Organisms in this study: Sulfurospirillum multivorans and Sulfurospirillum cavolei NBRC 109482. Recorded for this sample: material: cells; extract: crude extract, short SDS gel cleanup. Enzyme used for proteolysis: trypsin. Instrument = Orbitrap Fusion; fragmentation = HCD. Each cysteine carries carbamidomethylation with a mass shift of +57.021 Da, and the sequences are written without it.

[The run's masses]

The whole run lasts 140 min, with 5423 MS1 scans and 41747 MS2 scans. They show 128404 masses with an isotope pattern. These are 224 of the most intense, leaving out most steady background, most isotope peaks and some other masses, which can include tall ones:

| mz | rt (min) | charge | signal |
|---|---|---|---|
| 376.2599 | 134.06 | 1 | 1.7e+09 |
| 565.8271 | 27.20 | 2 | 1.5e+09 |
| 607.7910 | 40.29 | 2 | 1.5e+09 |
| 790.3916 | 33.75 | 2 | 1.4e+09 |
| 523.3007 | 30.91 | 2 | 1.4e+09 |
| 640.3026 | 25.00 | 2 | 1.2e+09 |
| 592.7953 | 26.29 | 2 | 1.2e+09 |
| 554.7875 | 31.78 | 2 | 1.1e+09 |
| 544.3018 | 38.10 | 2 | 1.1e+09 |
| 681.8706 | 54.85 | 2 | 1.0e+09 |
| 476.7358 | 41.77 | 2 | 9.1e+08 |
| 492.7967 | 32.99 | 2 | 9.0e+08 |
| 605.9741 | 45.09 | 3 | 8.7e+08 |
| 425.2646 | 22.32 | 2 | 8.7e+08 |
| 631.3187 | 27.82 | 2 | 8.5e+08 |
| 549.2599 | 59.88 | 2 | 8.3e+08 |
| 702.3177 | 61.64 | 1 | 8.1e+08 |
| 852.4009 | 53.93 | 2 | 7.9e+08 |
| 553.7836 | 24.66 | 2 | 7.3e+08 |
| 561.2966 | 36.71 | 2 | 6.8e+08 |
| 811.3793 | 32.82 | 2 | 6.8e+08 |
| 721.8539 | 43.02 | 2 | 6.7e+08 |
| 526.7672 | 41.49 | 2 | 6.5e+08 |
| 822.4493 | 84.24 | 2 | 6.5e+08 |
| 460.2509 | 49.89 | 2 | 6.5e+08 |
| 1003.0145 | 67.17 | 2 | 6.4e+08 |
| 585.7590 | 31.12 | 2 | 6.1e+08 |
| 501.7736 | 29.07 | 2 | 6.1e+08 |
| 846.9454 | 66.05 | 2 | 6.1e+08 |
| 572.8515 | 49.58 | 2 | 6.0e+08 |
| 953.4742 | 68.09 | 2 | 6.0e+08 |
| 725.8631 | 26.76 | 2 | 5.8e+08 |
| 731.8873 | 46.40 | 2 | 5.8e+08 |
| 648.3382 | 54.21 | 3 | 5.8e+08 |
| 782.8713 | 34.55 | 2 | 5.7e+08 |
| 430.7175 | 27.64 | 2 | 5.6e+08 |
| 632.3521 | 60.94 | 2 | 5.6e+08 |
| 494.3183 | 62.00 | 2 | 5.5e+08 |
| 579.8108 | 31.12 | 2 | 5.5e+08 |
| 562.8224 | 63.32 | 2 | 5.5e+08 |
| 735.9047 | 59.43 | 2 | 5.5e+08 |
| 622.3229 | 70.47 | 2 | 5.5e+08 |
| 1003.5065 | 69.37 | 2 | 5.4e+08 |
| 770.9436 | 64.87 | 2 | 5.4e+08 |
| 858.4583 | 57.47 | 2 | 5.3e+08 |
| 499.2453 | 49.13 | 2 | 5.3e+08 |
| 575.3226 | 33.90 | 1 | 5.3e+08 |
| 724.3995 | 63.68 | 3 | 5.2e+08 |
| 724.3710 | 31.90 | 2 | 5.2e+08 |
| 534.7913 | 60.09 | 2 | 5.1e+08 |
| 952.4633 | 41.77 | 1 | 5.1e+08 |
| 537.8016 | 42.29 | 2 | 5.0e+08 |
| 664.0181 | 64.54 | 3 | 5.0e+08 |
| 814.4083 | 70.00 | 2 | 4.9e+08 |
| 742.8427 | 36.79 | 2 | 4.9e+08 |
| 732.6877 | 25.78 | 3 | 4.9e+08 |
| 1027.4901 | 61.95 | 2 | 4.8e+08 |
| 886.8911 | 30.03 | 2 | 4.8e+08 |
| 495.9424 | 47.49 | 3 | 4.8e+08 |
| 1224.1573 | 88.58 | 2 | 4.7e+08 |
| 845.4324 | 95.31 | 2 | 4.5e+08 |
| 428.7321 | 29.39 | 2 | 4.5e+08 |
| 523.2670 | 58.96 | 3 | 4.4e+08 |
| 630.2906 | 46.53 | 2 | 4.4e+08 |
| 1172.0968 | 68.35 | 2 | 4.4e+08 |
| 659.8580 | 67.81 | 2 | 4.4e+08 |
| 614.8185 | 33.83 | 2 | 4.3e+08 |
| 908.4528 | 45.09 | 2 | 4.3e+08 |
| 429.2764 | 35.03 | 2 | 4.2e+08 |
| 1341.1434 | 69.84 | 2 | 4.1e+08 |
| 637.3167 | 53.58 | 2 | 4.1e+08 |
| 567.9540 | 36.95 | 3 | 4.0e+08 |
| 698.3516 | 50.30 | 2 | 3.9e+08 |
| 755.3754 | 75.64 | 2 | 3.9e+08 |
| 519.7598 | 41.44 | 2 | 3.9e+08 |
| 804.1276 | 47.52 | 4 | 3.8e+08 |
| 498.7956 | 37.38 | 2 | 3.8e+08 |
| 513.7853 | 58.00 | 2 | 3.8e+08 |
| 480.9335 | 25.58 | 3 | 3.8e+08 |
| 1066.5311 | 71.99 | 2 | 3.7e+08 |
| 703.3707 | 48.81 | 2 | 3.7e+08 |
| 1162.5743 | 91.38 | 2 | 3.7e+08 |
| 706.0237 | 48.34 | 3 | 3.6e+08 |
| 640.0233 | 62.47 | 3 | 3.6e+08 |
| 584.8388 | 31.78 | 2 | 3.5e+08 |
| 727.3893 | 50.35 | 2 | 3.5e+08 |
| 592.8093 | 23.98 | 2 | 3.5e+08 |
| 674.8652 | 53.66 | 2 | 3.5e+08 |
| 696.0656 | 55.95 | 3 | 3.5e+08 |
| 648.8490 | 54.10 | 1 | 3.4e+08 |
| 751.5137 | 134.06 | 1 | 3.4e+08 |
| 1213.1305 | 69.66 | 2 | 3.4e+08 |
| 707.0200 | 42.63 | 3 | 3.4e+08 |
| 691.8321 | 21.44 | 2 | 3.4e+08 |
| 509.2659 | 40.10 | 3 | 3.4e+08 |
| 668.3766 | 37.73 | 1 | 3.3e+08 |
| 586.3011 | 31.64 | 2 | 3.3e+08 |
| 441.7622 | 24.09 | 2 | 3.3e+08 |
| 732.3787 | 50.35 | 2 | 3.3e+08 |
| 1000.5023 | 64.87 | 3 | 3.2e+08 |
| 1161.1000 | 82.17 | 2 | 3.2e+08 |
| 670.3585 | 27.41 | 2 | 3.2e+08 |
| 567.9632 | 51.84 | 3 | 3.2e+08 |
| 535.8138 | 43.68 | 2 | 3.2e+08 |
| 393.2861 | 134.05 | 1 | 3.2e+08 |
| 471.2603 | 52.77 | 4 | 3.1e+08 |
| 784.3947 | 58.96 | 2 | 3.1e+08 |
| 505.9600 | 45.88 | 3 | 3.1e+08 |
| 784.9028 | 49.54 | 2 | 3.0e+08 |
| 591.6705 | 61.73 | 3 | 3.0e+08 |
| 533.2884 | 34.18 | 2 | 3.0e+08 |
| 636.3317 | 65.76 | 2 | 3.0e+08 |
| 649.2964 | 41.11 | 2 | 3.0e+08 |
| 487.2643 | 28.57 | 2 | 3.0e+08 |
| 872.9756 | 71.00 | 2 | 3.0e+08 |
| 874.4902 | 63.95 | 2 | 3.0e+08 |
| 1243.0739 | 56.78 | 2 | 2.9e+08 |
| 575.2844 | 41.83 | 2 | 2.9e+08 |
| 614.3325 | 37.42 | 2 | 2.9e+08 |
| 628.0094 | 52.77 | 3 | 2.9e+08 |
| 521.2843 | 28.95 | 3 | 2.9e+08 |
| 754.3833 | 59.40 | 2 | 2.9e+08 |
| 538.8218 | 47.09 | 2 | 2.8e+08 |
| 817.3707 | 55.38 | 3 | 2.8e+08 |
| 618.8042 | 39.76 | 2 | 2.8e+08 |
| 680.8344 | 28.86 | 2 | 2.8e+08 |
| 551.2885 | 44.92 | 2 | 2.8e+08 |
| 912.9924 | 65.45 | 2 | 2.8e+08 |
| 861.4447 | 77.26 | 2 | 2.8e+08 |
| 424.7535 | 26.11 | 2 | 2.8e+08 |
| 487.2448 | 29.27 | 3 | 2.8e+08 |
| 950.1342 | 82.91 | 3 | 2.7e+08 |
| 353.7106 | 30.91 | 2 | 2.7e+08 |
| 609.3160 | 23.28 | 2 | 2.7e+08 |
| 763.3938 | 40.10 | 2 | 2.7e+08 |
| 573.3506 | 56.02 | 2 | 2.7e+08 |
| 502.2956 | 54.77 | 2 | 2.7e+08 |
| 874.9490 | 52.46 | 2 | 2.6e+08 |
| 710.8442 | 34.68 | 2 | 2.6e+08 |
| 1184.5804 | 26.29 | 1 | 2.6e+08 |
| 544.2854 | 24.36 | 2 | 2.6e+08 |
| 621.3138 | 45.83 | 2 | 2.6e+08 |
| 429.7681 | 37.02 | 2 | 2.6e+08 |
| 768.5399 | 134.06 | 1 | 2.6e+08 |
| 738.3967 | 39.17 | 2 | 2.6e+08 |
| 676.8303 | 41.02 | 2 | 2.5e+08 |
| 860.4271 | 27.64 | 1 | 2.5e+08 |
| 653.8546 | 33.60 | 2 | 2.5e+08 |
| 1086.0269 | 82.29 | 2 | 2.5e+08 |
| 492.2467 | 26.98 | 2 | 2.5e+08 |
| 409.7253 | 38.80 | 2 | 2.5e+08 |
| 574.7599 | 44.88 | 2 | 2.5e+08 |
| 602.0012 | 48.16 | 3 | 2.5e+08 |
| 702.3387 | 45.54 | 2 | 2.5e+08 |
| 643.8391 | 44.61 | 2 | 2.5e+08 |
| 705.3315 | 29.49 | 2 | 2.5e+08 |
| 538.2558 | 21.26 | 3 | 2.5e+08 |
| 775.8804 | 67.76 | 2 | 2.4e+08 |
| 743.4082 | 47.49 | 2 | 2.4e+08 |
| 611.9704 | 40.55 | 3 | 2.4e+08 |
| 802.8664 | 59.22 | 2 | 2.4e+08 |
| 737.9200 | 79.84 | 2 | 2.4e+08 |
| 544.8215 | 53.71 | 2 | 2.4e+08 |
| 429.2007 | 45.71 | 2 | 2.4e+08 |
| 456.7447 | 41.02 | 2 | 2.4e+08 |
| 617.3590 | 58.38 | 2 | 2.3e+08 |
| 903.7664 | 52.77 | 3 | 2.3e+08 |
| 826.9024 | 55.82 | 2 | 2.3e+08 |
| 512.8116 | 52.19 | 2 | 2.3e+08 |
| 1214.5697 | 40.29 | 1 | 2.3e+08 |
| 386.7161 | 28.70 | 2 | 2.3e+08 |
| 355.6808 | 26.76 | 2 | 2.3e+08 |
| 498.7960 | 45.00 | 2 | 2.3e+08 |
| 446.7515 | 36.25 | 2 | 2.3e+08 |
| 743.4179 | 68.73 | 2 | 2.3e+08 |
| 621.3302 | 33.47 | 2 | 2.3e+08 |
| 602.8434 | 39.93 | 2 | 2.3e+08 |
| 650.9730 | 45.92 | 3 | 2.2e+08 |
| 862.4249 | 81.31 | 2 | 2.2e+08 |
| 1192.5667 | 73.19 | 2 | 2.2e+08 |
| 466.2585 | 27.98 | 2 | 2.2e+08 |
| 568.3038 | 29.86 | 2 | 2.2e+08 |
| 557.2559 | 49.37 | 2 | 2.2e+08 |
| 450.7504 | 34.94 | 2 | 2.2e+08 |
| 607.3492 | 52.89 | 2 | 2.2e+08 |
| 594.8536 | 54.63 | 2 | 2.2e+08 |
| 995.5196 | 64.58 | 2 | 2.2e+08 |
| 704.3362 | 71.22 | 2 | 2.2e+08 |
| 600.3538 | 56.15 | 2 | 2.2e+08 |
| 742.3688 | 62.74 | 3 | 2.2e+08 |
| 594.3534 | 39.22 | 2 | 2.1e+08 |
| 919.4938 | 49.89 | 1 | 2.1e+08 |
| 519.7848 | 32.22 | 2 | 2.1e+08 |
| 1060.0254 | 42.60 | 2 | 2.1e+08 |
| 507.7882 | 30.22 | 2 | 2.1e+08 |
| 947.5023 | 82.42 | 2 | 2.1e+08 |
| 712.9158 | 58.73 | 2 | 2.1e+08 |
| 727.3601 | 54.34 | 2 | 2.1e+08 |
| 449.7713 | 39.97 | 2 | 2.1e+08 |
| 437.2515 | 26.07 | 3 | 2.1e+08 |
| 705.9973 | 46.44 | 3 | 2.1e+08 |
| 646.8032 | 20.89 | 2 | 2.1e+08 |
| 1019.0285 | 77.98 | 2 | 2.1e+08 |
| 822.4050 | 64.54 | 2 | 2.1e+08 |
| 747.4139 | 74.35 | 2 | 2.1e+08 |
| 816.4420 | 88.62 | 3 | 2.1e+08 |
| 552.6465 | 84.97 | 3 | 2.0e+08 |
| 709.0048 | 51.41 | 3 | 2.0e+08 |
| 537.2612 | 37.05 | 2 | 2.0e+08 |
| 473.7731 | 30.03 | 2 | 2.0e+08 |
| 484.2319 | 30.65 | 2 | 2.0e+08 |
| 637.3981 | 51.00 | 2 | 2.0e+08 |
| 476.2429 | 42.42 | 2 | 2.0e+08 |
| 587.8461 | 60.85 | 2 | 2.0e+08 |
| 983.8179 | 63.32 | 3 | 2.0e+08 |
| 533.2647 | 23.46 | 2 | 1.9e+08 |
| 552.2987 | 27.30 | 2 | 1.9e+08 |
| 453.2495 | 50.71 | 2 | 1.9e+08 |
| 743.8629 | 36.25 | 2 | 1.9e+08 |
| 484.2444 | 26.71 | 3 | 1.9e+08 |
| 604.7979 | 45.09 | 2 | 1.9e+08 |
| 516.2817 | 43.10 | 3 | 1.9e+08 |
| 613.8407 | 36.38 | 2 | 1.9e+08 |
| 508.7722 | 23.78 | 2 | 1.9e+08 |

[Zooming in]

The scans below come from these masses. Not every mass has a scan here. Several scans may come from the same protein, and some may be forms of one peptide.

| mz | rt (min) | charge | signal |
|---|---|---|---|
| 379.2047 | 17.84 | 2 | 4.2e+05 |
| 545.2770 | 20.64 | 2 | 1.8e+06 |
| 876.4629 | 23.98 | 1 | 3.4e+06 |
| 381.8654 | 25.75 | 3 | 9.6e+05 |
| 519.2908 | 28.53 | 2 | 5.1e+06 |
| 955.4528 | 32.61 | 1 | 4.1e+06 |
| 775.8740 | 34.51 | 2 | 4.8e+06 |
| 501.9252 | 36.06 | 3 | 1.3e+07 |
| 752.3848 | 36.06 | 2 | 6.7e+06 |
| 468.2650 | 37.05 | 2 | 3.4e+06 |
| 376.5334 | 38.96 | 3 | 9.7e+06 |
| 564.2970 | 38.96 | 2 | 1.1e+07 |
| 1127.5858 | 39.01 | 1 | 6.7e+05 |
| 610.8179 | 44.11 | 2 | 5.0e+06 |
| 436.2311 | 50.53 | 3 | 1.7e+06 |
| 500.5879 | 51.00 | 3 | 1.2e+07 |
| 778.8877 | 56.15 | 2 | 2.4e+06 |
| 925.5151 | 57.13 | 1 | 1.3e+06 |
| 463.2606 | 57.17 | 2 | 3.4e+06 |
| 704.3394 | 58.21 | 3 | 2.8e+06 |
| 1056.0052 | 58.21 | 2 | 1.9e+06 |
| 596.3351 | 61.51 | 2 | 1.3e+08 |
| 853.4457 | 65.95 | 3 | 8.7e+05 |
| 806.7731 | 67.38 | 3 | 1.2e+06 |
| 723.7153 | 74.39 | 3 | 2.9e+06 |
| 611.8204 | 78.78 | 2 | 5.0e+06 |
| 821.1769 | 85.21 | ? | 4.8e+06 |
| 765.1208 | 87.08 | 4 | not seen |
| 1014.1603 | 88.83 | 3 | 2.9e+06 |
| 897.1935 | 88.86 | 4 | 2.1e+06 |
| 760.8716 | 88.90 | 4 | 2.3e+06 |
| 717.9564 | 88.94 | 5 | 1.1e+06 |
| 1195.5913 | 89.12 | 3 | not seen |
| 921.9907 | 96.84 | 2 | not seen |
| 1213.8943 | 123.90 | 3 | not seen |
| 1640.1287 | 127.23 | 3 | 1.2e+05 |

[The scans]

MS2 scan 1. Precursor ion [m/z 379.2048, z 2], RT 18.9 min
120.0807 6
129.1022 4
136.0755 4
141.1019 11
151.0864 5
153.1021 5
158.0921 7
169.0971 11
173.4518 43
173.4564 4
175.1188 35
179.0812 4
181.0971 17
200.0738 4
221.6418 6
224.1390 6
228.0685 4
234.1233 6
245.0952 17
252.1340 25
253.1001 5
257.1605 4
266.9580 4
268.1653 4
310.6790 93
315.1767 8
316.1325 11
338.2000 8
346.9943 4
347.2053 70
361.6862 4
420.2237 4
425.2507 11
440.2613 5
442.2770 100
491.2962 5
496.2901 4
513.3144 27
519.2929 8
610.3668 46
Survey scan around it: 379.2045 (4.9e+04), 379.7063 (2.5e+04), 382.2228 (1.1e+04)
Putative peptide: M(ox)PAPAVR - high
Fragment annotation: 141.10 int PA-CO | 158.09 y1-NH3+ | 169.10 int PA | 175.12 y1+ | 181.10 b2-CH4SO+ | 221.64 y4++ | 245.10 b2+ | 252.13 b3-CH4SO+ | 257.16 y5++ | 268.17 int PAV | 316.13 b3+ | 347.21 parent-CH4SO++ | 420.22 b5-CH4SO+ | 425.25 y4-NH3+ | 442.28 y4+ | 496.29 y5-NH3+ | 513.31 y5+ | 519.29 b6-CH4SO+ | 610.37 y6+

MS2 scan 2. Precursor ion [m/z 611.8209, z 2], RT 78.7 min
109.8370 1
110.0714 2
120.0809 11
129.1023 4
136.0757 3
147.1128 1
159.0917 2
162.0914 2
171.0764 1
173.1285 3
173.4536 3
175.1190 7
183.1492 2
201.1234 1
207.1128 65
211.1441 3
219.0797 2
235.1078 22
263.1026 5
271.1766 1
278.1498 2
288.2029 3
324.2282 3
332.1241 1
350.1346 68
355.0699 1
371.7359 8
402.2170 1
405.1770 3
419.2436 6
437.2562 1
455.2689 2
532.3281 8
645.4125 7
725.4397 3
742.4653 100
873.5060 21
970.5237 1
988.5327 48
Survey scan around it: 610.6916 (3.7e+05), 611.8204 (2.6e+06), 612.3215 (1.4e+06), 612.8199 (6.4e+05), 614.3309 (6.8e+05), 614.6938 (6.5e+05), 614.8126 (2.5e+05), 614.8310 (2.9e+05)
Putative peptide: SFDMPLLMLR - high
Fragment annotation: 120.08 imm. F | 175.12 y1+ | 183.15 int PL-CO | 207.11 a2+ | 211.14 int PL | 235.11 b2+ | 263.10 int FD | 271.18 y2-NH3+ | 288.20 y2+ | 324.23 int PLL | 332.12 b3-H2O+ | 350.13 b3+ | 371.74 y6++ | 402.22 y3-NH3+ | 419.24 y3+ | 437.26 y7++ | 455.27 int MPLL | 532.33 y4+ | 645.41 y5+ | 725.44 y6-NH3+ | 742.47 y6+ | 873.51 y7+ | 970.52 y8-H2O+ | 988.53 y8+

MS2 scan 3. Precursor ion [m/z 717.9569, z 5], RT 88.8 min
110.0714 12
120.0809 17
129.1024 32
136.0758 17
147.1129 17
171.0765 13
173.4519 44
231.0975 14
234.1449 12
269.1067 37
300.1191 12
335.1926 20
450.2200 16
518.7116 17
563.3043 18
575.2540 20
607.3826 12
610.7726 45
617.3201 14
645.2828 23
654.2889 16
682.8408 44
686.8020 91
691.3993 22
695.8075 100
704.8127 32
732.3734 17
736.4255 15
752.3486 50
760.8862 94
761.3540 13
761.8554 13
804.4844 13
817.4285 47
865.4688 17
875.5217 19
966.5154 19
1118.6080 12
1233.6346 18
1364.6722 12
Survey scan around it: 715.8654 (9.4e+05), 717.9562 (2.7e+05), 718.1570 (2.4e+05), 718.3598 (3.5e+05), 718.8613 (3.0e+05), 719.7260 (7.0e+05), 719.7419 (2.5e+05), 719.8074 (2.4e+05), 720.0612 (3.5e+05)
Putative peptide: MHSLDEAHDIASTILSTEIGVMDNEALKLDTSK via the M+1 peak - high
Fragment annotation: 110.07 imm. H | 129.10 y1-H2O+ | 147.11 y1+ | 231.10 int TE | 234.14 y2+ | 269.11 b2+ | 335.19 y3+ | 450.22 y4+ | 518.71 b9++ | 563.30 y5+ | 575.25 b10++ | 610.77 b11++ | 617.32 y11++ | 645.28 b12-H2O++ | 654.29 b12++ | 682.84 y12++ | 691.40 y6+ | 695.81 b13-H2O++ | 704.81 b13++ | 732.37 y13++ | 752.35 b14-H2O++ | 760.89 y14++ | 761.35 b14++ | 761.86 b14++ isotope | 804.48 y7+ | 817.43 y15++ | 875.52 y8+ | 1118.61 y10+ | 1233.63 y11+ | 1364.67 y12+

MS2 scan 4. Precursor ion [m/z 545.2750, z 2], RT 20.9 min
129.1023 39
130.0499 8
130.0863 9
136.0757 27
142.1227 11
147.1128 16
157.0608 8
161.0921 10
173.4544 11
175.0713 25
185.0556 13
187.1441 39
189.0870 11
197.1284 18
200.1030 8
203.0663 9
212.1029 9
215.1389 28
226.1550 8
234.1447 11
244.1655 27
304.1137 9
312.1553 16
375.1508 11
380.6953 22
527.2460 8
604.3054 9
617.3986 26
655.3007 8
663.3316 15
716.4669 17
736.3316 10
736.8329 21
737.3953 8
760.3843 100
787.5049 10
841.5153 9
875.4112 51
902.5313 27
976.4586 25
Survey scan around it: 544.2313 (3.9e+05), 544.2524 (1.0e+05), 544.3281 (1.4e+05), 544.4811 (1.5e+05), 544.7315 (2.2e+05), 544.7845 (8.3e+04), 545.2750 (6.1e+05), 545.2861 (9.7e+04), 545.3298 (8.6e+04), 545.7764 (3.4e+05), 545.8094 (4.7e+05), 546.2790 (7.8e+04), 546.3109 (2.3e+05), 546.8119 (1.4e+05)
Putative peptide: LTDPSNVESK - high
Fragment annotation: 129.10 y1-H2O+ | 130.09 y1-NH3+ | 147.11 y1+ | 187.14 a2+ | 197.13 b2-H2O+ | 215.14 b2+ | 234.14 y2+ | 312.16 b3-H2O+ | 380.70 y7++ | 527.25 int PSNVE | 663.33 y6+ | 760.38 y7+ | 875.41 y8+ | 976.46 y9+

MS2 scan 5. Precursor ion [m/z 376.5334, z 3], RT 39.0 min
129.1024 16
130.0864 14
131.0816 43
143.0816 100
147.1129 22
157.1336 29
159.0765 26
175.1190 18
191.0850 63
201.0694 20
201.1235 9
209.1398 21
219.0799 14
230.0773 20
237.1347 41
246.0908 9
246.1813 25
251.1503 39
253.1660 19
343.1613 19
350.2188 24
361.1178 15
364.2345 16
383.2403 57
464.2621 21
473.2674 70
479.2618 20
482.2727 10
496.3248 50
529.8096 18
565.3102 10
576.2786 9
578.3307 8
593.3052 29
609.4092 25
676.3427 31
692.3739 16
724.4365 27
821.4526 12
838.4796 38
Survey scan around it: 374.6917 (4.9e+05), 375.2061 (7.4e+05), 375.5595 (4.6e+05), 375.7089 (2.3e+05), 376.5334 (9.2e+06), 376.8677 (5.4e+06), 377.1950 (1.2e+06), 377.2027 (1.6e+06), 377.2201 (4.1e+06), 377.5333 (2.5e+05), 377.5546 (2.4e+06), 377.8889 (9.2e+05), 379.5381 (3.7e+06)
Putative peptide: ASMNDILHVK - high
Fragment annotation: 129.10 y1-H2O+ | 130.09 y1-NH3+ | 131.08 a2+ | 147.11 y1+ | 159.08 b2+ | 246.18 y2+ | 343.16 int NDI | 350.22 int LHV | 361.12 int MND | 364.23 int ILH | 383.24 y3+ | 479.26 int DILH | 496.32 y4+ | 609.41 y5+ | 724.44 y6+ | 821.45 y7-NH3+ | 838.48 y7+

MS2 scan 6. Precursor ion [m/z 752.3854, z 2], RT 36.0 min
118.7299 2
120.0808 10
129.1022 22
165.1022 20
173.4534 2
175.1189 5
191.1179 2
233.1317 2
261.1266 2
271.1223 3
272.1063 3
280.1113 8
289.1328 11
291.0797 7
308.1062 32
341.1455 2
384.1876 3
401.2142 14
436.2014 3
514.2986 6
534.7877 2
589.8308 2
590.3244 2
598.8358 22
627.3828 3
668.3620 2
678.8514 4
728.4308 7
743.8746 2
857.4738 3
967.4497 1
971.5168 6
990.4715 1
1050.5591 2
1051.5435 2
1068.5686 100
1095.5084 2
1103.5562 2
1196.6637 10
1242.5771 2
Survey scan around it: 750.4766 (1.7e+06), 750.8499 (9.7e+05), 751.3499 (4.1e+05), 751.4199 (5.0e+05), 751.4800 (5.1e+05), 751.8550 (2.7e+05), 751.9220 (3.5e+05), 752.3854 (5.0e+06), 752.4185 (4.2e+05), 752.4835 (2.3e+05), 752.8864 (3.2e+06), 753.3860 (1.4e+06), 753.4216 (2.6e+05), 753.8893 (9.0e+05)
Putative peptide: FCKPNETILPER - high
Fragment annotation: 120.08 imm. F | 175.12 y1+ | 280.11 a2+ | 289.13 int CK | 308.11 b2+ | 341.15 int PNE | 384.19 y3-NH3+ | 401.21 y3+ | 436.20 b3+ | 514.30 y4+ | 534.79 y9++ | 589.83 y10-H2O++ | 590.32 y10-NH3++ | 598.84 y10++ | 627.38 y5+ | 668.36 int PNETIL | 678.85 y11++ | 728.43 y6+ | 743.87 parent-NH3++ | 857.47 y7+ | 971.52 y8+ | 990.47 b8+ | 1050.56 y9-H2O+ | 1051.54 y9-NH3+ | 1068.57 y9+ | 1103.56 b9+ | 1196.66 y10+

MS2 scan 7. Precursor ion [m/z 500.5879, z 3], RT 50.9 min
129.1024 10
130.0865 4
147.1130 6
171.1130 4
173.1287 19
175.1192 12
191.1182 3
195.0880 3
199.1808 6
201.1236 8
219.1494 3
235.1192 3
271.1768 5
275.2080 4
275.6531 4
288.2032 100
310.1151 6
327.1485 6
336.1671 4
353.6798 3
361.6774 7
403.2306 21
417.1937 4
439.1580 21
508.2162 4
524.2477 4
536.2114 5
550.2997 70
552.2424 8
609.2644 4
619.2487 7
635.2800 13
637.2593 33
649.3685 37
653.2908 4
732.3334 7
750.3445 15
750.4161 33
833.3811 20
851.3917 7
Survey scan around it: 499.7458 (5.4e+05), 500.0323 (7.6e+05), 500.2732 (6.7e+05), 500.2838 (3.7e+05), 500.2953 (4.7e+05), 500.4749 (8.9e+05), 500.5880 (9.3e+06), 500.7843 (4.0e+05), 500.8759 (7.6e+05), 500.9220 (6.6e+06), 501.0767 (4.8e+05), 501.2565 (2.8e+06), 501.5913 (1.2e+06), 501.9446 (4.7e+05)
Putative peptide: TPHGDEITVFDLR - high
Fragment annotation: 171.11 a2+ | 173.13 int TV-CO | 175.12 y1+ | 195.09 int HG | 201.12 int TV | 235.12 int PH | 271.18 y2-NH3+ | 275.65 y4++ | 288.20 y2+ | 310.12 int HGD | 336.17 b3+ | 403.23 y3+ | 417.19 b8-H2O++ | 439.16 int HGDE | 508.22 b5+ | 536.21 int PHGDE | 550.30 y4+ | 609.26 a6+ | 619.25 b6-H2O+ | 637.26 b6+ | 649.37 y5+ | 732.33 b7-H2O+ | 750.34 b7+ | 750.42 y6+ | 833.38 b8-H2O+ | 851.39 b8+

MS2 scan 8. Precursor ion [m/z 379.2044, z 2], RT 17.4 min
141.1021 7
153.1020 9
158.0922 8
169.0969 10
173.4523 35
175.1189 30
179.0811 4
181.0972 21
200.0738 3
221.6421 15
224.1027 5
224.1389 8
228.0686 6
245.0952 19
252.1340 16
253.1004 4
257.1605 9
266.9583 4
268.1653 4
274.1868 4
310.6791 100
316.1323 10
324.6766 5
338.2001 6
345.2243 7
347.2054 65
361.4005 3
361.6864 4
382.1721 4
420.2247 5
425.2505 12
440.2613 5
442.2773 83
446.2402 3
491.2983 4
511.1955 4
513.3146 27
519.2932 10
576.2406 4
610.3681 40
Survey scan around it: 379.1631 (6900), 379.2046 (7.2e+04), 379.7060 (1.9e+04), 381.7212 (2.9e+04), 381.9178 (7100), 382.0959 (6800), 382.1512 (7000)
The same precursor as scan 1, but 2 min earlier. The peaks in common include that scan's b2+, b3+, y1+, y4+, y4++, y5+, y5++ and y6+.
Putative peptide: M(ox)PAPAVR - high
Fragment annotation: 141.10 int PA-CO | 158.09 y1-NH3+ | 169.10 int PA | 175.12 y1+ | 181.10 b2-CH4SO+ | 221.64 y4++ | 245.10 b2+ | 252.13 b3-CH4SO+ | 257.16 y5++ | 268.17 int PAV | 274.19 y2+ | 316.13 b3+ | 345.22 y3+ | 347.21 parent-CH4SO++ | 420.22 b5-CH4SO+ | 425.25 y4-NH3+ | 442.28 y4+ | 513.31 y5+ | 519.29 b6-CH4SO+ | 610.37 y6+

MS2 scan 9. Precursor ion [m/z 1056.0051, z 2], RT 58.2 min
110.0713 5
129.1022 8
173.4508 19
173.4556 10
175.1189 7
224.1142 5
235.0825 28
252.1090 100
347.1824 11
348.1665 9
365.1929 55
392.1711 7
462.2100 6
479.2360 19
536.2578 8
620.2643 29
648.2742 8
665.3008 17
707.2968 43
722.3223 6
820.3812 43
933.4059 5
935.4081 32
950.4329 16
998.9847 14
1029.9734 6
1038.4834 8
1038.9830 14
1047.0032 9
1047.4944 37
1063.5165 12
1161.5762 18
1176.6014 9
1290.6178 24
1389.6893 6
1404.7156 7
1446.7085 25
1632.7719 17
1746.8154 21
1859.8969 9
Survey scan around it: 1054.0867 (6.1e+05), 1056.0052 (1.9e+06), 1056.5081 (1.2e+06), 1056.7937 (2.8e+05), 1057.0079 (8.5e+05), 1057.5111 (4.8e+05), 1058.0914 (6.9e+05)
Putative peptide: NHLNGEGVEIIDISPMGCR - high
Fragment annotation: 110.07 imm. H | 175.12 y1+ | 224.11 a2+ | 235.08 b2-NH3+ | 252.11 b2+ | 347.18 b3-H2O+ | 348.17 b3-NH3+ | 365.19 b3+ | 392.17 y3+ | 462.21 b4-NH3+ | 479.24 b4+ | 536.26 b5+ | 620.26 y5+ | 648.27 b6-NH3+ | 665.30 b6+ | 707.30 y6+ | 722.32 b7+ | 820.38 y7+ | 933.41 b9-NH3+ | 935.41 y8+ | 950.43 b9+ | 998.98 y18++ | 1047.00 parent-H2O++ | 1047.49 parent-NH3++ | 1063.52 b10+ | 1161.58 y10+ | 1176.60 b11+ | 1290.62 y11+ | 1389.69 y12+ | 1404.72 b13+ | 1446.71 y13+ | 1632.77 y15+ | 1746.82 y16+ | 1859.90 y17+

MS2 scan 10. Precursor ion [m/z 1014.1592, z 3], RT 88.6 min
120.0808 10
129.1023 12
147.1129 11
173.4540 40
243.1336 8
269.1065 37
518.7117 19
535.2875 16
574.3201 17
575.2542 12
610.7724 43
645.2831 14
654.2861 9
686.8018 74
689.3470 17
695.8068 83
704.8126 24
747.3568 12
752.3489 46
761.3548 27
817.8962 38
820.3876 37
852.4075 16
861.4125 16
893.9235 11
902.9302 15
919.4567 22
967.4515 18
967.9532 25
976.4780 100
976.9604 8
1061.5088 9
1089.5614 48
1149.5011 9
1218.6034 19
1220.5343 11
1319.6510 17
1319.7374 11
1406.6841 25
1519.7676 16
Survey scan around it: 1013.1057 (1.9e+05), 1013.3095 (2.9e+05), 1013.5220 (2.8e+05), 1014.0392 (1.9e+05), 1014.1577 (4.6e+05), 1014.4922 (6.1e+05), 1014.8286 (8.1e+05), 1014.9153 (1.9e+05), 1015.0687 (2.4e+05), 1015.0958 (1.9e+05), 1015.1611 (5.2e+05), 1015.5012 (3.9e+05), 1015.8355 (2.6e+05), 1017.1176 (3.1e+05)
Putative peptide: MHSLDEAHDIASTILSTEIGVMDNEALK - high
Fragment annotation: 129.10 y1-H2O+ | 147.11 y1+ | 243.13 int EI | 269.11 b2+ | 518.71 b9++ | 574.32 y5+ | 575.25 b10++ | 610.77 b11++ | 645.28 b12-H2O++ | 654.29 b12++ | 689.35 y6+ | 695.81 b13-H2O++ | 704.81 b13++ | 752.35 b14-H2O++ | 761.35 b14++ | 817.90 b15++ | 820.39 y7+ | 852.41 b16-H2O++ | 861.41 b16++ | 902.93 b17-H2O++ | 919.46 y8+ | 967.45 b18-H2O++ | 967.95 b18-H2O++ isotope | 976.48 y9+ | 1061.51 b20++ | 1089.56 y10+ | 1149.50 b10+ | 1218.60 y11+ | 1220.53 b11+ | 1319.65 y12+ | 1406.68 y13+ | 1519.77 y14+

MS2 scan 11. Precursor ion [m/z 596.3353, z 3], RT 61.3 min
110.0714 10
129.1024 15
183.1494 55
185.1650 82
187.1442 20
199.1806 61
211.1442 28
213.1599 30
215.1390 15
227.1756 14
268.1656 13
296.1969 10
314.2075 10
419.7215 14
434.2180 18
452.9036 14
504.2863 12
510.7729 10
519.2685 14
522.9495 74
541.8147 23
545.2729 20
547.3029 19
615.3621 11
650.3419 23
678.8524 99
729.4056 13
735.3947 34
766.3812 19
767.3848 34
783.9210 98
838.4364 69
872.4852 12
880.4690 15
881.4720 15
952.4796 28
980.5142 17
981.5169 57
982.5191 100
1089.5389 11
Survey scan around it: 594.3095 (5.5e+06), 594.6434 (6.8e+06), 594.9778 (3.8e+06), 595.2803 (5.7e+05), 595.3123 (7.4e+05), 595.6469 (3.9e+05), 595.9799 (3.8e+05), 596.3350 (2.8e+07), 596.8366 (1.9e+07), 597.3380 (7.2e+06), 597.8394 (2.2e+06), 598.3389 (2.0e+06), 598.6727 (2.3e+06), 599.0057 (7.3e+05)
Putative peptide: unknown

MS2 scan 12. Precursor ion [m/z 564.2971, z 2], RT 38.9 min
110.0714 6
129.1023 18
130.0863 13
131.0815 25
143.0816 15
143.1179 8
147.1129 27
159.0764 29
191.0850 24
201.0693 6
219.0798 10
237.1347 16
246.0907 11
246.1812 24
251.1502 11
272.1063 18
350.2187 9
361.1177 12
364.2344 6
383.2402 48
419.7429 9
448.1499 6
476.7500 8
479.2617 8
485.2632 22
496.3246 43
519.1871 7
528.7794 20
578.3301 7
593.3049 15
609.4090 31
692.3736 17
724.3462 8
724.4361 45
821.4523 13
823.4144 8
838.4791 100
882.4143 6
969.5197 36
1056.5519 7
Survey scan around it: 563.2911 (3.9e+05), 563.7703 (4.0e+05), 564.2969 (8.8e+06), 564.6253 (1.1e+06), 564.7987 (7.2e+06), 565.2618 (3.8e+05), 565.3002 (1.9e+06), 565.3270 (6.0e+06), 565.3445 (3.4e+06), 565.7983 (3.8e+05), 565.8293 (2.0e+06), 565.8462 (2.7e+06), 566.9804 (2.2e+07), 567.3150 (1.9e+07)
The same neutral mass as scan 5, at another charge and at about the same time. Recurring here: that scan's b2+, y1+, y2+, y3+, y4+, y5+, y6+ and y7+.
Putative peptide: ASMNDILHVK - high
Fragment annotation: 110.07 imm. H | 129.10 y1-H2O+ | 130.09 y1-NH3+ | 131.08 a2+ | 147.11 y1+ | 159.08 b2+ | 191.09 int SM-CO | 201.07 int SM-H2O | 219.08 int SM | 237.13 int HV | 246.09 int MN | 246.18 y2+ | 251.15 int LH | 272.11 b3-H2O+ | 350.22 int LHV | 361.12 int MND | 364.23 int ILH | 383.24 y3+ | 419.74 y7++ | 448.15 int SMND | 476.75 y8-NH3++ | 479.26 int DILH | 485.26 y8++ | 496.32 y4+ | 519.19 b5+ | 528.78 y9++ | 609.41 y5+ | 724.44 y6+ | 821.45 y7-NH3+ | 838.48 y7+ | 882.41 b8+ | 969.52 y8+ | 1056.55 y9+

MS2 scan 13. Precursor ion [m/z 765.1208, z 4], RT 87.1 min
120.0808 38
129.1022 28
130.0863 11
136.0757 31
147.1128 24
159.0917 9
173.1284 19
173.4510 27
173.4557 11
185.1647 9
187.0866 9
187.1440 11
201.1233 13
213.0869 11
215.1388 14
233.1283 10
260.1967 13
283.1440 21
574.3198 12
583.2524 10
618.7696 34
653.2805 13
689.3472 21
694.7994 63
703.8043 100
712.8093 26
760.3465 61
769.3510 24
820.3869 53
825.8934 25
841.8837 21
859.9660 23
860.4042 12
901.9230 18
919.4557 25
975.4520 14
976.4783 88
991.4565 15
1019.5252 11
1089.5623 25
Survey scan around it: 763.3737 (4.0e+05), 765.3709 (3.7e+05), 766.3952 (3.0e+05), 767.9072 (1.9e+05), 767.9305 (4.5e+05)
Putative peptide: M(ox)HSLDEAHDIASTILSTEIGVMDNEALK via the M+1 peak - low; MHSLDEAH(ox)DIASTILSTEIGVMDNEALK via the M+1 peak - very low; MH(ox)SLDEAHDIASTILSTEIGVMDNEALK via the M+1 peak - very low
These differ only in where the modification sits.
Fragment annotation under the best match: 129.10 y1-H2O+ | 130.09 y1-NH3+ | 147.11 y1+ | 173.13 int SL-CO | 187.14 int TI-CO | 201.12 int SL | 215.14 int TI | 260.20 y2+ | 574.32 y5+ | 583.25 b10++ | 618.77 b11++ | 653.28 b12-H2O++ | 689.35 y6+ | 703.80 b13-H2O++ | 712.81 b13++ | 760.35 b14-H2O++ | 769.35 b14++ | 820.39 y7+ | 825.89 b15++ | 860.40 b16-H2O++ | 919.46 y8+ | 975.45 b18-H2O++ | 976.48 y9+ | 1089.56 y10+

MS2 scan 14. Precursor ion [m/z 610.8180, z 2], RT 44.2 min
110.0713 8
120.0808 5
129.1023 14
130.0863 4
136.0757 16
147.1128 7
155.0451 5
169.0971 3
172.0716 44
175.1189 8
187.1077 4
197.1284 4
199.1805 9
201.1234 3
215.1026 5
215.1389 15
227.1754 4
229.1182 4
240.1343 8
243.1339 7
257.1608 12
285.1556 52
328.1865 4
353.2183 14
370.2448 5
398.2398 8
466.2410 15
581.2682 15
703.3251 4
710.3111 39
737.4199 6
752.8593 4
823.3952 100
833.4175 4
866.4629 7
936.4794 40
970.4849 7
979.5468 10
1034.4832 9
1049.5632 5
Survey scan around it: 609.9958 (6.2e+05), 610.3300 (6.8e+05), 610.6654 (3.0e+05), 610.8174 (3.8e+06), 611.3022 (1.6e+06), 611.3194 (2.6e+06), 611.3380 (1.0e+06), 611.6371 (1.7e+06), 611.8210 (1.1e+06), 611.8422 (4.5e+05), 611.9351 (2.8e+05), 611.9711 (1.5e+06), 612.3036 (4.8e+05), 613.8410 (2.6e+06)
Putative peptide: GNLIIEDYQR - high
Fragment annotation: 136.08 imm. Y | 155.05 b2-NH3+ | 172.07 b2+ | 175.12 y1+ | 199.18 int LI-CO | 215.14 int IE-CO | 227.18 int LI | 243.13 int IE | 257.16 a3+ | 285.16 b3+ | 370.24 a4+ | 398.24 b4+ | 466.24 y3+ | 581.27 y4+ | 710.31 y5+ | 823.40 y6+ | 936.48 y7+ | 1049.56 y8+

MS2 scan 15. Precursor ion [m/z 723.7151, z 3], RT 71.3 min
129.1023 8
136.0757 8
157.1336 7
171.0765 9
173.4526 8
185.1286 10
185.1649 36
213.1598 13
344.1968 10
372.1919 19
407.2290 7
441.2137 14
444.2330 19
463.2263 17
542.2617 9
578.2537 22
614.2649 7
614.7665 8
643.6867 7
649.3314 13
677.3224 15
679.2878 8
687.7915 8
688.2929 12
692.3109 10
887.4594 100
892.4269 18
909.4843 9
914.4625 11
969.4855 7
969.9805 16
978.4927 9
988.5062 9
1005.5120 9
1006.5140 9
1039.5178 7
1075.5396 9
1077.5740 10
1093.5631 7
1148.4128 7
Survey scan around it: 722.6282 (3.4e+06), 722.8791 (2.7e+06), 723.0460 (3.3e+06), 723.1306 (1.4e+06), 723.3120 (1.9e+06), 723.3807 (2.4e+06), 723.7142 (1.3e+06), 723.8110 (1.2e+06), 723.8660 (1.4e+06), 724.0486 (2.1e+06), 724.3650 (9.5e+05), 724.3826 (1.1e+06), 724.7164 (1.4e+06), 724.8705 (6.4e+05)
Putative peptide: unknown

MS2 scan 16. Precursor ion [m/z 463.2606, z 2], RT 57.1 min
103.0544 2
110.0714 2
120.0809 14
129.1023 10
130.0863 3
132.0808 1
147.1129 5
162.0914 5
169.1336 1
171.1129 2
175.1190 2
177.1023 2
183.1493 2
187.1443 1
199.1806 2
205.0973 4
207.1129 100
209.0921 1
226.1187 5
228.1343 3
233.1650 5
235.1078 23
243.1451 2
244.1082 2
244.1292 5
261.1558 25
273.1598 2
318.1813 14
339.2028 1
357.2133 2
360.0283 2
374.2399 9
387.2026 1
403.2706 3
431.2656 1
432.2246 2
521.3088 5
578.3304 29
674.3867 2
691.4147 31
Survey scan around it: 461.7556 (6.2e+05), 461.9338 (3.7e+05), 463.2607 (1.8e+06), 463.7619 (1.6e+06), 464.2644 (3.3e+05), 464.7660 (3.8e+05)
Putative peptide: SFLGFINK - high
Fragment annotation: 120.08 imm. F | 129.10 y1-H2O+ | 130.09 y1-NH3+ | 147.11 y1+ | 171.11 int LG | 177.10 int GF-CO | 205.10 int GF | 207.11 a2+ | 228.13 int IN | 235.11 b2+ | 243.15 y2-H2O+ | 244.13 y2-NH3+ | 261.16 y2+ | 318.18 int FLG | 357.21 y3-NH3+ | 374.24 y3+ | 387.20 b4-H2O+ | 431.27 int LGFI | 432.22 int GFIN | 521.31 y4+ | 578.33 y5+ | 674.39 y6-NH3+ | 691.41 y6+

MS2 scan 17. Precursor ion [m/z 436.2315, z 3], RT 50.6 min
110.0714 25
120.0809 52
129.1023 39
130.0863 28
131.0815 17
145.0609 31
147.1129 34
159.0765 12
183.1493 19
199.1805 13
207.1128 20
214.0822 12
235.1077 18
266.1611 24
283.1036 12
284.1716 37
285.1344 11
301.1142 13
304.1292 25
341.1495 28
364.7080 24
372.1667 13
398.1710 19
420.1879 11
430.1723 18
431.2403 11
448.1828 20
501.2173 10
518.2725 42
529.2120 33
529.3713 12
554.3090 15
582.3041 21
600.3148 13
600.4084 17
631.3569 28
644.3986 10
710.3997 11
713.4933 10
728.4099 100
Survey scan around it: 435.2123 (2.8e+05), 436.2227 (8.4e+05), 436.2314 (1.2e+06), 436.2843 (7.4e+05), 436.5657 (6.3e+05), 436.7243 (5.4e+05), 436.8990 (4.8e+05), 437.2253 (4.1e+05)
Putative peptide: SGSSFLPLSFHK - high
Fragment annotation: 110.07 imm. H | 120.08 imm. F | 129.10 y1-H2O+ | 130.09 y1-NH3+ | 145.06 b2+ | 147.11 y1+ | 207.11 int SF-CO | 214.08 b3-H2O+ | 235.11 int SF | 266.16 y2-H2O+ | 284.17 y2+ | 285.13 int FH | 301.11 b4-H2O+ | 364.71 y6++ | 372.17 int SFH | 431.24 y3+ | 448.18 b5-H2O+ | 518.27 y4+ | 582.30 int PLSFH | 631.36 y5+ | 710.40 y6-H2O+ | 728.41 y6+

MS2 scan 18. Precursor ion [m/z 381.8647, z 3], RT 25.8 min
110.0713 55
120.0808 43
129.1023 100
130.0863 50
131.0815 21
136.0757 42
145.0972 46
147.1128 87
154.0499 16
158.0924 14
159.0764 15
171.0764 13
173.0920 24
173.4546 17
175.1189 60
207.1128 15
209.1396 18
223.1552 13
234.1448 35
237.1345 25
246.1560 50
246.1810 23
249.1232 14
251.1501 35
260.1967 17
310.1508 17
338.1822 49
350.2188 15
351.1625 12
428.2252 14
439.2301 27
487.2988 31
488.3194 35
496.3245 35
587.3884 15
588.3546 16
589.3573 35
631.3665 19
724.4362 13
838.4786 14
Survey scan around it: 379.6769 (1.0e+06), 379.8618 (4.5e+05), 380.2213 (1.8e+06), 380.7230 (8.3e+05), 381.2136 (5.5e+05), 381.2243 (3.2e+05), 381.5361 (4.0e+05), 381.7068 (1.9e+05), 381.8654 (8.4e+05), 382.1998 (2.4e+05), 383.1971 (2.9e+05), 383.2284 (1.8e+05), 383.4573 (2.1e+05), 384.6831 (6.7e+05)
Relative to scan 12, this peptide measures about 15.99 Da heavier. The peaks in common include that scan's b2+, y1+, y2+, y4+, y6+ and y7+.
Putative peptide: ASM(ox)NDILHVK - high
Fragment annotation: 110.07 imm. H | 129.10 y1-H2O+ | 130.09 y1-NH3+ | 131.08 a2+ | 147.11 y1+ | 159.08 b2+ | 246.18 y2+ | 350.22 int LHV | 496.32 y4+ | 724.44 y6+ | 838.48 y7+

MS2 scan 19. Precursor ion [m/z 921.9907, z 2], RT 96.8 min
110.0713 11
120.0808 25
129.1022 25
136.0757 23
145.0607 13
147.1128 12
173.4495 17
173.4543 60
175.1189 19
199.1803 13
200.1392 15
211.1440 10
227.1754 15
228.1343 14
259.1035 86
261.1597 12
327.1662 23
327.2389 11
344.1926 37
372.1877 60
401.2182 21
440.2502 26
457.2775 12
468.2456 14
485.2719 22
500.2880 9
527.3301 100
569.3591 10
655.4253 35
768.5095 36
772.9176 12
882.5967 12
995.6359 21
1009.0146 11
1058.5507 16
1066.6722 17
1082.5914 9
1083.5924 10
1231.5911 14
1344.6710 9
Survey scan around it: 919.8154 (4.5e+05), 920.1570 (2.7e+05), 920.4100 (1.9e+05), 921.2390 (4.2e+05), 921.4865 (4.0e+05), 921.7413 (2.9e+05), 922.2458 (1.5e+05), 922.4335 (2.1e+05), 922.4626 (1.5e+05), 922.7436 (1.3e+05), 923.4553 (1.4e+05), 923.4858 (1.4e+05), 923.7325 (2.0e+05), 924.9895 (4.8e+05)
Putative peptide: not identified

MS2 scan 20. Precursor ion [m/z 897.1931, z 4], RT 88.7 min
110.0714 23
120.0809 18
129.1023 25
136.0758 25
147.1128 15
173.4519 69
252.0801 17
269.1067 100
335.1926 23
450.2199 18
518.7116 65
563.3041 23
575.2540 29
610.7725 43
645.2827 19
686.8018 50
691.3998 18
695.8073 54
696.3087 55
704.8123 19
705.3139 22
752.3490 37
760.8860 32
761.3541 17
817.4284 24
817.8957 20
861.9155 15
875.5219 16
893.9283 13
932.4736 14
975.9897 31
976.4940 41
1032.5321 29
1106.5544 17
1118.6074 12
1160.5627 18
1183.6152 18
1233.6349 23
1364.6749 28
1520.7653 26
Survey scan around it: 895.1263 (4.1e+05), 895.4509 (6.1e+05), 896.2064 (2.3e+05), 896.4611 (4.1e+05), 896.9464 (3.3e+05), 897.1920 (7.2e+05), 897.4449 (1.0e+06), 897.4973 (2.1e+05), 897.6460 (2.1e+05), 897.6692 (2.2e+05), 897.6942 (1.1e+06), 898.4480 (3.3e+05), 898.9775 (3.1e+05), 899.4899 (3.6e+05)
Putative peptide: MHSLDEAHDIASTILSTEIGVMDNEALKLDTSK via the M+1 peak - high
Fragment annotation: 110.07 imm. H | 129.10 y1-H2O+ | 147.11 y1+ | 269.11 b2+ | 335.19 y3+ | 450.22 y4+ | 518.71 b9++ | 563.30 y5+ | 575.25 b10++ | 610.77 b11++ | 645.28 b12-H2O++ | 691.40 y6+ | 695.81 b13-H2O++ | 696.31 b13-H2O++ isotope | 704.81 b13++ | 705.31 b13++ isotope | 752.35 b14-H2O++ | 760.89 y14++ | 761.35 b14++ | 817.43 y15++ | 817.90 b15++ | 875.52 y8+ | 932.47 y17++ | 975.99 y18++ | 976.49 y18++ isotope | 1032.53 y19++ | 1118.61 y10+ | 1233.63 y11+ | 1364.67 y12+ | 1520.77 y14+

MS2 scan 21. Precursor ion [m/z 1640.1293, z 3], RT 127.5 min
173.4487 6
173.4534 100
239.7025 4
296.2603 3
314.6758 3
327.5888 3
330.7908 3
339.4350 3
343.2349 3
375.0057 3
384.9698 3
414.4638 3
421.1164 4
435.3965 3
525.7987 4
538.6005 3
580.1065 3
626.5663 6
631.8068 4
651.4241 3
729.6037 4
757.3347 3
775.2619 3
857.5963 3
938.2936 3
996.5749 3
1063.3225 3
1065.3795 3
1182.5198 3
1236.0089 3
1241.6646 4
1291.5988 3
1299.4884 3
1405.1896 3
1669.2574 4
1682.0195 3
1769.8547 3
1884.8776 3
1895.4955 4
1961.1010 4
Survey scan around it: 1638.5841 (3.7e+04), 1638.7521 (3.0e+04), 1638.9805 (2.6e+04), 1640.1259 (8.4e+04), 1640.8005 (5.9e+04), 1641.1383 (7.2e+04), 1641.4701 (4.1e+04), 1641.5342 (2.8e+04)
Putative peptide: not identified

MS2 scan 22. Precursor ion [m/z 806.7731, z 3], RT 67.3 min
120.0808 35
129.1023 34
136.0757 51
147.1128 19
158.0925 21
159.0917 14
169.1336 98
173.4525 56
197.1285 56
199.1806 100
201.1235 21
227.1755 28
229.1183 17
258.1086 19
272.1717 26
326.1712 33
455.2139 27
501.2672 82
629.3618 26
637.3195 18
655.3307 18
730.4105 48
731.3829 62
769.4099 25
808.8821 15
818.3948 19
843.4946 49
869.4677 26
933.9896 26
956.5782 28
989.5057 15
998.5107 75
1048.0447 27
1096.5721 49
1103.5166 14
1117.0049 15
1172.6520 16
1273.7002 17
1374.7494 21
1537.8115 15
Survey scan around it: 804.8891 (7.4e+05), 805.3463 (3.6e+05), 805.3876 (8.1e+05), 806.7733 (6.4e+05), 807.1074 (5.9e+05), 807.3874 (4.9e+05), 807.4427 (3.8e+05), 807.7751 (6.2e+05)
Putative peptide: LIPVEESLYTTSEILTKPQEK - high
Fragment annotation: 129.10 y1-H2O+ | 136.08 imm. Y | 147.11 y1+ | 169.13 int PV-CO | 197.13 int PV | 199.18 a2+ | 201.12 int SL | 227.18 b2+ | 229.12 int VE | 258.11 int QE | 326.17 int PVE | 455.21 int PVEE | 501.27 y4+ | 629.36 y5+ | 655.33 int PVEESL | 730.41 y6+ | 731.38 y19+++ | 769.41 y13++ | 843.49 y7+ | 869.47 y15++ | 933.99 y16++ | 956.58 y8+ | 989.51 y17-H2O++ | 998.51 y17++ | 1048.04 y18++ | 1096.57 y19++ | 1172.65 y10+ | 1273.70 y11+ | 1374.75 y12+ | 1537.81 y13+

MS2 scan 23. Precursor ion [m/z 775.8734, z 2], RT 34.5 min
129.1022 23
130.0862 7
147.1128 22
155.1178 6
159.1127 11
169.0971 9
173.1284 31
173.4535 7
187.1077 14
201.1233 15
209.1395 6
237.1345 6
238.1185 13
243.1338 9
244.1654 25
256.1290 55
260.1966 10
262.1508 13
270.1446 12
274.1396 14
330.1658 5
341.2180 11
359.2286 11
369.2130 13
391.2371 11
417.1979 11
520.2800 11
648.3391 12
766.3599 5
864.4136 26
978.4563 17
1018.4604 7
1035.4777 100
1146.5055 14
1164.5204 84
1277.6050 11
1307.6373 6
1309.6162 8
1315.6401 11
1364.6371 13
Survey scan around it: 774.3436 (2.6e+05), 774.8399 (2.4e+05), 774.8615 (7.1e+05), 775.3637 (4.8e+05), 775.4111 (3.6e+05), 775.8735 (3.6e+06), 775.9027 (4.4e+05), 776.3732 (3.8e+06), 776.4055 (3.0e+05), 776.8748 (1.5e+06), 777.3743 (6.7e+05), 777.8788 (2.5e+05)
Putative peptide: VSSIEGNSEQEMIK - high
Fragment annotation: 129.10 y1-H2O+ | 130.09 y1-NH3+ | 147.11 y1+ | 159.11 a2+ | 169.10 b2-H2O+ | 173.13 int SI-CO | 187.11 b2+ | 201.12 int SI | 243.13 int IE | 256.13 b3-H2O+ | 260.20 y2+ | 274.14 b3+ | 330.17 int SIE | 369.21 b4-H2O+ | 391.24 y3+ | 417.20 int SSIE | 520.28 y4+ | 648.34 y5+ | 864.41 y7+ | 978.46 y8+ | 1018.46 y9-NH3+ | 1035.48 y9+ | 1146.51 y10-H2O+ | 1164.52 y10+ | 1277.61 y11+ | 1364.64 y12+

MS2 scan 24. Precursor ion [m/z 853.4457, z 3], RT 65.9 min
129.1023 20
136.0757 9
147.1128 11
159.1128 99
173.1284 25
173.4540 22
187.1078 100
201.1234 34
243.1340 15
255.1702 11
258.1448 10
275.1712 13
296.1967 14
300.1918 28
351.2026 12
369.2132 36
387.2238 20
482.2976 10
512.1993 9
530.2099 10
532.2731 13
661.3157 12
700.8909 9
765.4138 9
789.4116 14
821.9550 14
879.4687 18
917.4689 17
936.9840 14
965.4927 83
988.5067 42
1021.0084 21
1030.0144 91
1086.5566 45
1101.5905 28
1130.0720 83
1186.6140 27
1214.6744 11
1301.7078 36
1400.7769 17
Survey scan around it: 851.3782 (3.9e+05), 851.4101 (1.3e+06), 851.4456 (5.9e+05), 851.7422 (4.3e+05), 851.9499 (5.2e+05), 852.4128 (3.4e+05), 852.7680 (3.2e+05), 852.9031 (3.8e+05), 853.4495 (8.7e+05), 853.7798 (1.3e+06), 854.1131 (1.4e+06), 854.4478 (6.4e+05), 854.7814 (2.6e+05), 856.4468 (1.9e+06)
Putative peptide: SVLSLEGDDLEVSLLAQKEQEQK - high
Fragment annotation: 129.10 y1-H2O+ | 147.11 y1+ | 159.11 a2+ | 173.13 int LS-CO | 187.11 b2+ | 201.12 int LS | 243.13 int LE | 258.14 y2-NH3+ | 275.17 y2+ | 300.19 b3+ | 369.21 b4-H2O+ | 387.22 b4+ | 482.30 b5-H2O+ | 532.27 y4+ | 661.32 y5+ | 700.89 y12++ | 765.41 y13++ | 789.41 y6+ | 821.96 y14++ | 879.47 y15++ | 917.47 y7+ | 936.98 y16++ | 965.49 y17++ | 988.51 y8+ | 1021.01 y18-H2O++ | 1030.01 y18++ | 1086.56 y19++ | 1101.59 y9+ | 1130.07 y20++ | 1186.61 y21++ | 1214.67 y10+ | 1301.71 y11+ | 1400.78 y12+

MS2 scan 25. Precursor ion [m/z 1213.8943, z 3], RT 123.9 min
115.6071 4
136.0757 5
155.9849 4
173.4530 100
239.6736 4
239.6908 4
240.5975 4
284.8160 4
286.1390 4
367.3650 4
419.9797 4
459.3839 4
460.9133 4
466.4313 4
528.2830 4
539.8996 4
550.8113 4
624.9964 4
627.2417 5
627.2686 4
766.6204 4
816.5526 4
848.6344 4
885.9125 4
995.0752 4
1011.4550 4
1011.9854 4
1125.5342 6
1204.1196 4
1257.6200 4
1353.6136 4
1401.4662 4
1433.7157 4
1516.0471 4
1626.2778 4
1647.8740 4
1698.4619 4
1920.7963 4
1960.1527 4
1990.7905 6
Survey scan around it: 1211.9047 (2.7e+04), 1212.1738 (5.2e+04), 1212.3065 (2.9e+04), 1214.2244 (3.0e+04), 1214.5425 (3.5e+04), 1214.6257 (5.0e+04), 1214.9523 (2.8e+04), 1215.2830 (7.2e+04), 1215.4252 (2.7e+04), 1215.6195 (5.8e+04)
Putative peptide: none found

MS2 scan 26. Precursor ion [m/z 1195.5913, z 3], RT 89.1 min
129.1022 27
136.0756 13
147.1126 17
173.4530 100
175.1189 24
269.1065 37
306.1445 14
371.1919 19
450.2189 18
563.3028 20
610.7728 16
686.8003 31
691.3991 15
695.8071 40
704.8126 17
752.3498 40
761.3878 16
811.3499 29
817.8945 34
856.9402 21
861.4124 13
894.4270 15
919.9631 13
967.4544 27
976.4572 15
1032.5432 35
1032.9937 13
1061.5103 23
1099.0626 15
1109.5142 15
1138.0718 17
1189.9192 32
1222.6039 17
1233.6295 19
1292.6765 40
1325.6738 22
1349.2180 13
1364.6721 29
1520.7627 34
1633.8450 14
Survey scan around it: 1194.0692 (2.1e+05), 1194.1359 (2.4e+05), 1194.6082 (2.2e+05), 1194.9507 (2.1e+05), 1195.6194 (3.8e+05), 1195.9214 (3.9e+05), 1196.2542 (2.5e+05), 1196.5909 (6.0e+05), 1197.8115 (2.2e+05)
Compared with scan 10, the neutral mass is about 544.30 Da heavier. Shared peaks include scan 10's b2+, b11++, b13++, b15++, b16++, b20++ and y1+. Moved by the same mass: that scan's y6+ to 1233.63 (y11+ here), y7+ to 1364.67 (y12+ here), y9+ to 1520.76 (y14+ here), y10+ to 1633.85 (y15+ here).
Putative peptide: MHSLDEAHDIASTILSTEIGVMDNEALKLDTSK - fairly high
Fragment annotation: 129.10 y1-H2O+ | 147.11 y1+ | 269.11 b2+ | 450.22 y4+ | 563.30 y5+ | 610.77 b11++ | 691.40 y6+ | 695.81 b13-H2O++ | 704.81 b13++ | 752.35 b14-H2O++ | 817.89 b15++ | 861.41 b16++ | 967.45 b18-H2O++ | 976.46 b18++ | 1032.99 b19++ | 1061.51 b20++ | 1189.92 parent-NH3+++ | 1233.63 y11+ | 1364.67 y12+ | 1520.76 y14+ | 1633.85 y15+

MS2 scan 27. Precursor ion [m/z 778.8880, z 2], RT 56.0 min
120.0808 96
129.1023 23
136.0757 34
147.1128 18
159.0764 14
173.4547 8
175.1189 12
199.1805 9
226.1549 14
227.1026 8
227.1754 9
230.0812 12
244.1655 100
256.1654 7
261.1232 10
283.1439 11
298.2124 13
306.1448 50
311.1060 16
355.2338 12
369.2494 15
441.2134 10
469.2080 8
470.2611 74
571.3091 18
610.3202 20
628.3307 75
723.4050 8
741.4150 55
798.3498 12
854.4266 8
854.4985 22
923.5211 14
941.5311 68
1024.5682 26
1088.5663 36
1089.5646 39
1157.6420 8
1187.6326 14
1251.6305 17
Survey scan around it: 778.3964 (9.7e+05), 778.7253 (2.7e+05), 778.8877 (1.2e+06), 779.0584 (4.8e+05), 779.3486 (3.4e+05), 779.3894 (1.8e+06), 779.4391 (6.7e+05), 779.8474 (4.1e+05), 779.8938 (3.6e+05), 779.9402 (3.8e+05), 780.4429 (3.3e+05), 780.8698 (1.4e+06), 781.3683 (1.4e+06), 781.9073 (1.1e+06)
Putative peptide: TGFYM(ox)SLIGTPEPK - high
Fragment annotation: 120.08 imm. F | 129.10 y1-H2O+ | 136.08 imm. Y | 147.11 y1+ | 159.08 b2+ | 199.18 int LI-CO | 226.15 y2-H2O+ | 227.10 int PE | 227.18 int LI | 244.17 y2+ | 306.14 b3+ | 311.11 int YM(ox) | 441.21 a4+ | 469.21 b4+ | 470.26 y4+ | 571.31 y5+ | 610.32 y6-H2O+ | 628.33 y6+ | 723.41 y7-H2O+ | 741.42 y7+ | 798.35 b7-H2O+ | 854.50 y8+ | 923.52 y9-H2O+ | 941.53 y9+ | 1024.57 y10-CH4SO+ | 1088.57 y10+ | 1089.56 y10+ isotope | 1187.63 y11-CH4SO+ | 1251.63 y11+

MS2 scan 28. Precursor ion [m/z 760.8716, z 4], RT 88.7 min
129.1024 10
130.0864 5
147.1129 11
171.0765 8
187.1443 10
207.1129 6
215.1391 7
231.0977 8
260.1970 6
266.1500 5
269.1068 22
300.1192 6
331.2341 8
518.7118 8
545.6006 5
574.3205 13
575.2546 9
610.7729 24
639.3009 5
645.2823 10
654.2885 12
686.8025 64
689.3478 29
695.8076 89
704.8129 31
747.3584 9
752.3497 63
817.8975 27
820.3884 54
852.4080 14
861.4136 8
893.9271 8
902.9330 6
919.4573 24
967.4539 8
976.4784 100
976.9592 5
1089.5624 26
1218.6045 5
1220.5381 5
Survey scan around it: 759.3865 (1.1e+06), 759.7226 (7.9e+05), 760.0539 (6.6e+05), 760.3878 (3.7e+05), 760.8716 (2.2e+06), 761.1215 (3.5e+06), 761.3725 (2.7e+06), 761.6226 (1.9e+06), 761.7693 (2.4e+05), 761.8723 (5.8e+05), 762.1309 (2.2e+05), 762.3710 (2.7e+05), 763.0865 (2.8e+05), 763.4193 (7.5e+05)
Same neutral mass as scan 10, at another charge and at about the same time. Shared peaks include that scan's y1+, y5+, y6+, y7+, y8+, y9+, y10+ and y11+.
Putative peptide: MHSLDEAHDIASTILSTEIGVMDNEALK - high
Fragment annotation: 129.10 y1-H2O+ | 130.09 y1-NH3+ | 147.11 y1+ | 187.14 int TI-CO | 215.14 int TI | 231.10 int TE | 260.20 y2+ | 269.11 b2+ | 331.23 y3+ | 518.71 b9++ | 545.60 b15+++ | 574.32 y5+ | 575.25 b10++ | 610.77 b11++ | 645.28 b12-H2O++ | 654.29 b12++ | 689.35 y6+ | 695.81 b13-H2O++ | 704.81 b13++ | 752.35 b14-H2O++ | 817.90 b15++ | 820.39 y7+ | 852.41 b16-H2O++ | 861.41 b16++ | 902.93 b17-H2O++ | 919.46 y8+ | 967.45 b18-H2O++ | 976.48 y9+ | 1089.56 y10+ | 1218.60 y11+ | 1220.54 b11+

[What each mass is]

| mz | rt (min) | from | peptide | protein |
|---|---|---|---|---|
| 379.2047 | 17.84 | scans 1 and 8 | M(ox)PAPAVR | luxS |
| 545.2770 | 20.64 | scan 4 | LTDPSNVESK | Uncharacterized protein (A0A2D3WA25) |
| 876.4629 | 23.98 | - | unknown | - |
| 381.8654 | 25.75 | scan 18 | ASM(ox)NDILHVK | luxS |
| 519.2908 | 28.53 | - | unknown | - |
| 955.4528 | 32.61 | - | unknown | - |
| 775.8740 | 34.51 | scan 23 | VSSIEGNSEQEMIK | 3'-5' exonuclease (A0AA86ANG6) |
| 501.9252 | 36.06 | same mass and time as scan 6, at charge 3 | FCKPNETILPER | luxS |
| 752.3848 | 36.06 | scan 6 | FCKPNETILPER | luxS |
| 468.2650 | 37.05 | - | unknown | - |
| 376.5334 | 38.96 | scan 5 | ASMNDILHVK | luxS |
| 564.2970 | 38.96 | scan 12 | ASMNDILHVK | luxS |
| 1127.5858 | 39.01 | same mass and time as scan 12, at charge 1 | ASMNDILHVK | luxS |
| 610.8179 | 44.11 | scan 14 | GNLIIEDYQR | 3'-5' exonuclease (A0AA86ANG6) |
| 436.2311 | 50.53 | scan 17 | SGSSFLPLSFHK | 3'-5' exonuclease (A0AA86ANG6) |
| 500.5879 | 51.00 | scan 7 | TPHGDEITVFDLR | luxS |
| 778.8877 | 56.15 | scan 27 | TGFYM(ox)SLIGTPEPK | luxS |
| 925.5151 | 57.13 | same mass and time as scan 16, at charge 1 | SFLGFINK | 3'-5' exonuclease (A0AA86ANG6) |
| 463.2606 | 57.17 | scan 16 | SFLGFINK | 3'-5' exonuclease (A0AA86ANG6) |
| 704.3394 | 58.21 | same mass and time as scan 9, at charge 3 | NHLNGEGVEIIDISPMGCR | luxS |
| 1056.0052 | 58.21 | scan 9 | NHLNGEGVEIIDISPMGCR | luxS |
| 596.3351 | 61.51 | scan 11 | unknown | - |
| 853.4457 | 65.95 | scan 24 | SVLSLEGDDLEVSLLAQKEQEQK | 3'-5' exonuclease (A0AA86ANG6) |
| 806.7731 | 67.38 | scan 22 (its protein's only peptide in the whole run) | LIPVEESLYTTSEILTKPQEK | PflA domain protein (A0AA86AJ42) (rests on one peptide) |
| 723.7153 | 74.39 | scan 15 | unknown | - |
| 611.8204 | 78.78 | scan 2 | SFDMPLLMLR | 3'-5' exonuclease (A0AA86ANG6) |
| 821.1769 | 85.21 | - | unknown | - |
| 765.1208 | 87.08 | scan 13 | M(ox)HSLDEAHDIASTILSTEIGVMDNEALK via the M+1 peak (site uncertain) | luxS |
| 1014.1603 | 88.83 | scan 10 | MHSLDEAHDIASTILSTEIGVMDNEALK | luxS |
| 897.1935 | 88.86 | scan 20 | MHSLDEAHDIASTILSTEIGVMDNEALKLDTSK via the M+1 peak | luxS |
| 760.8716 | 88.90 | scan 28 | MHSLDEAHDIASTILSTEIGVMDNEALK | luxS |
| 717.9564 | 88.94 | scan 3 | MHSLDEAHDIASTILSTEIGVMDNEALKLDTSK via the M+1 peak | luxS |
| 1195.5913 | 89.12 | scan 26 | MHSLDEAHDIASTILSTEIGVMDNEALKLDTSK | luxS |
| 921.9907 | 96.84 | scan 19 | unknown | - |
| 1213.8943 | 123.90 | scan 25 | unknown | - |
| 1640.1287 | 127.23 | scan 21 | unknown | - |

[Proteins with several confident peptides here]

- Scans 1, 3, 5, 6, 7, 8, 9, 10, 12, 13, 18, 20, 26, 27 and 28: 8 peptides of S-ribosylhomocysteine lyase (luxS, A0AA86AN91). These scans cover residues 14-20, 27-51, 66-98, 106-115 and 133-165 of its 167 residues.
- Scans 2, 14, 16, 17, 23 and 24: 6 peptides of 3'-5' exonuclease (SMUL_2489, A0AA86ANG6). These scans cover residues 18-52, 70-91, 103-112 and 221-230 of its 262 residues.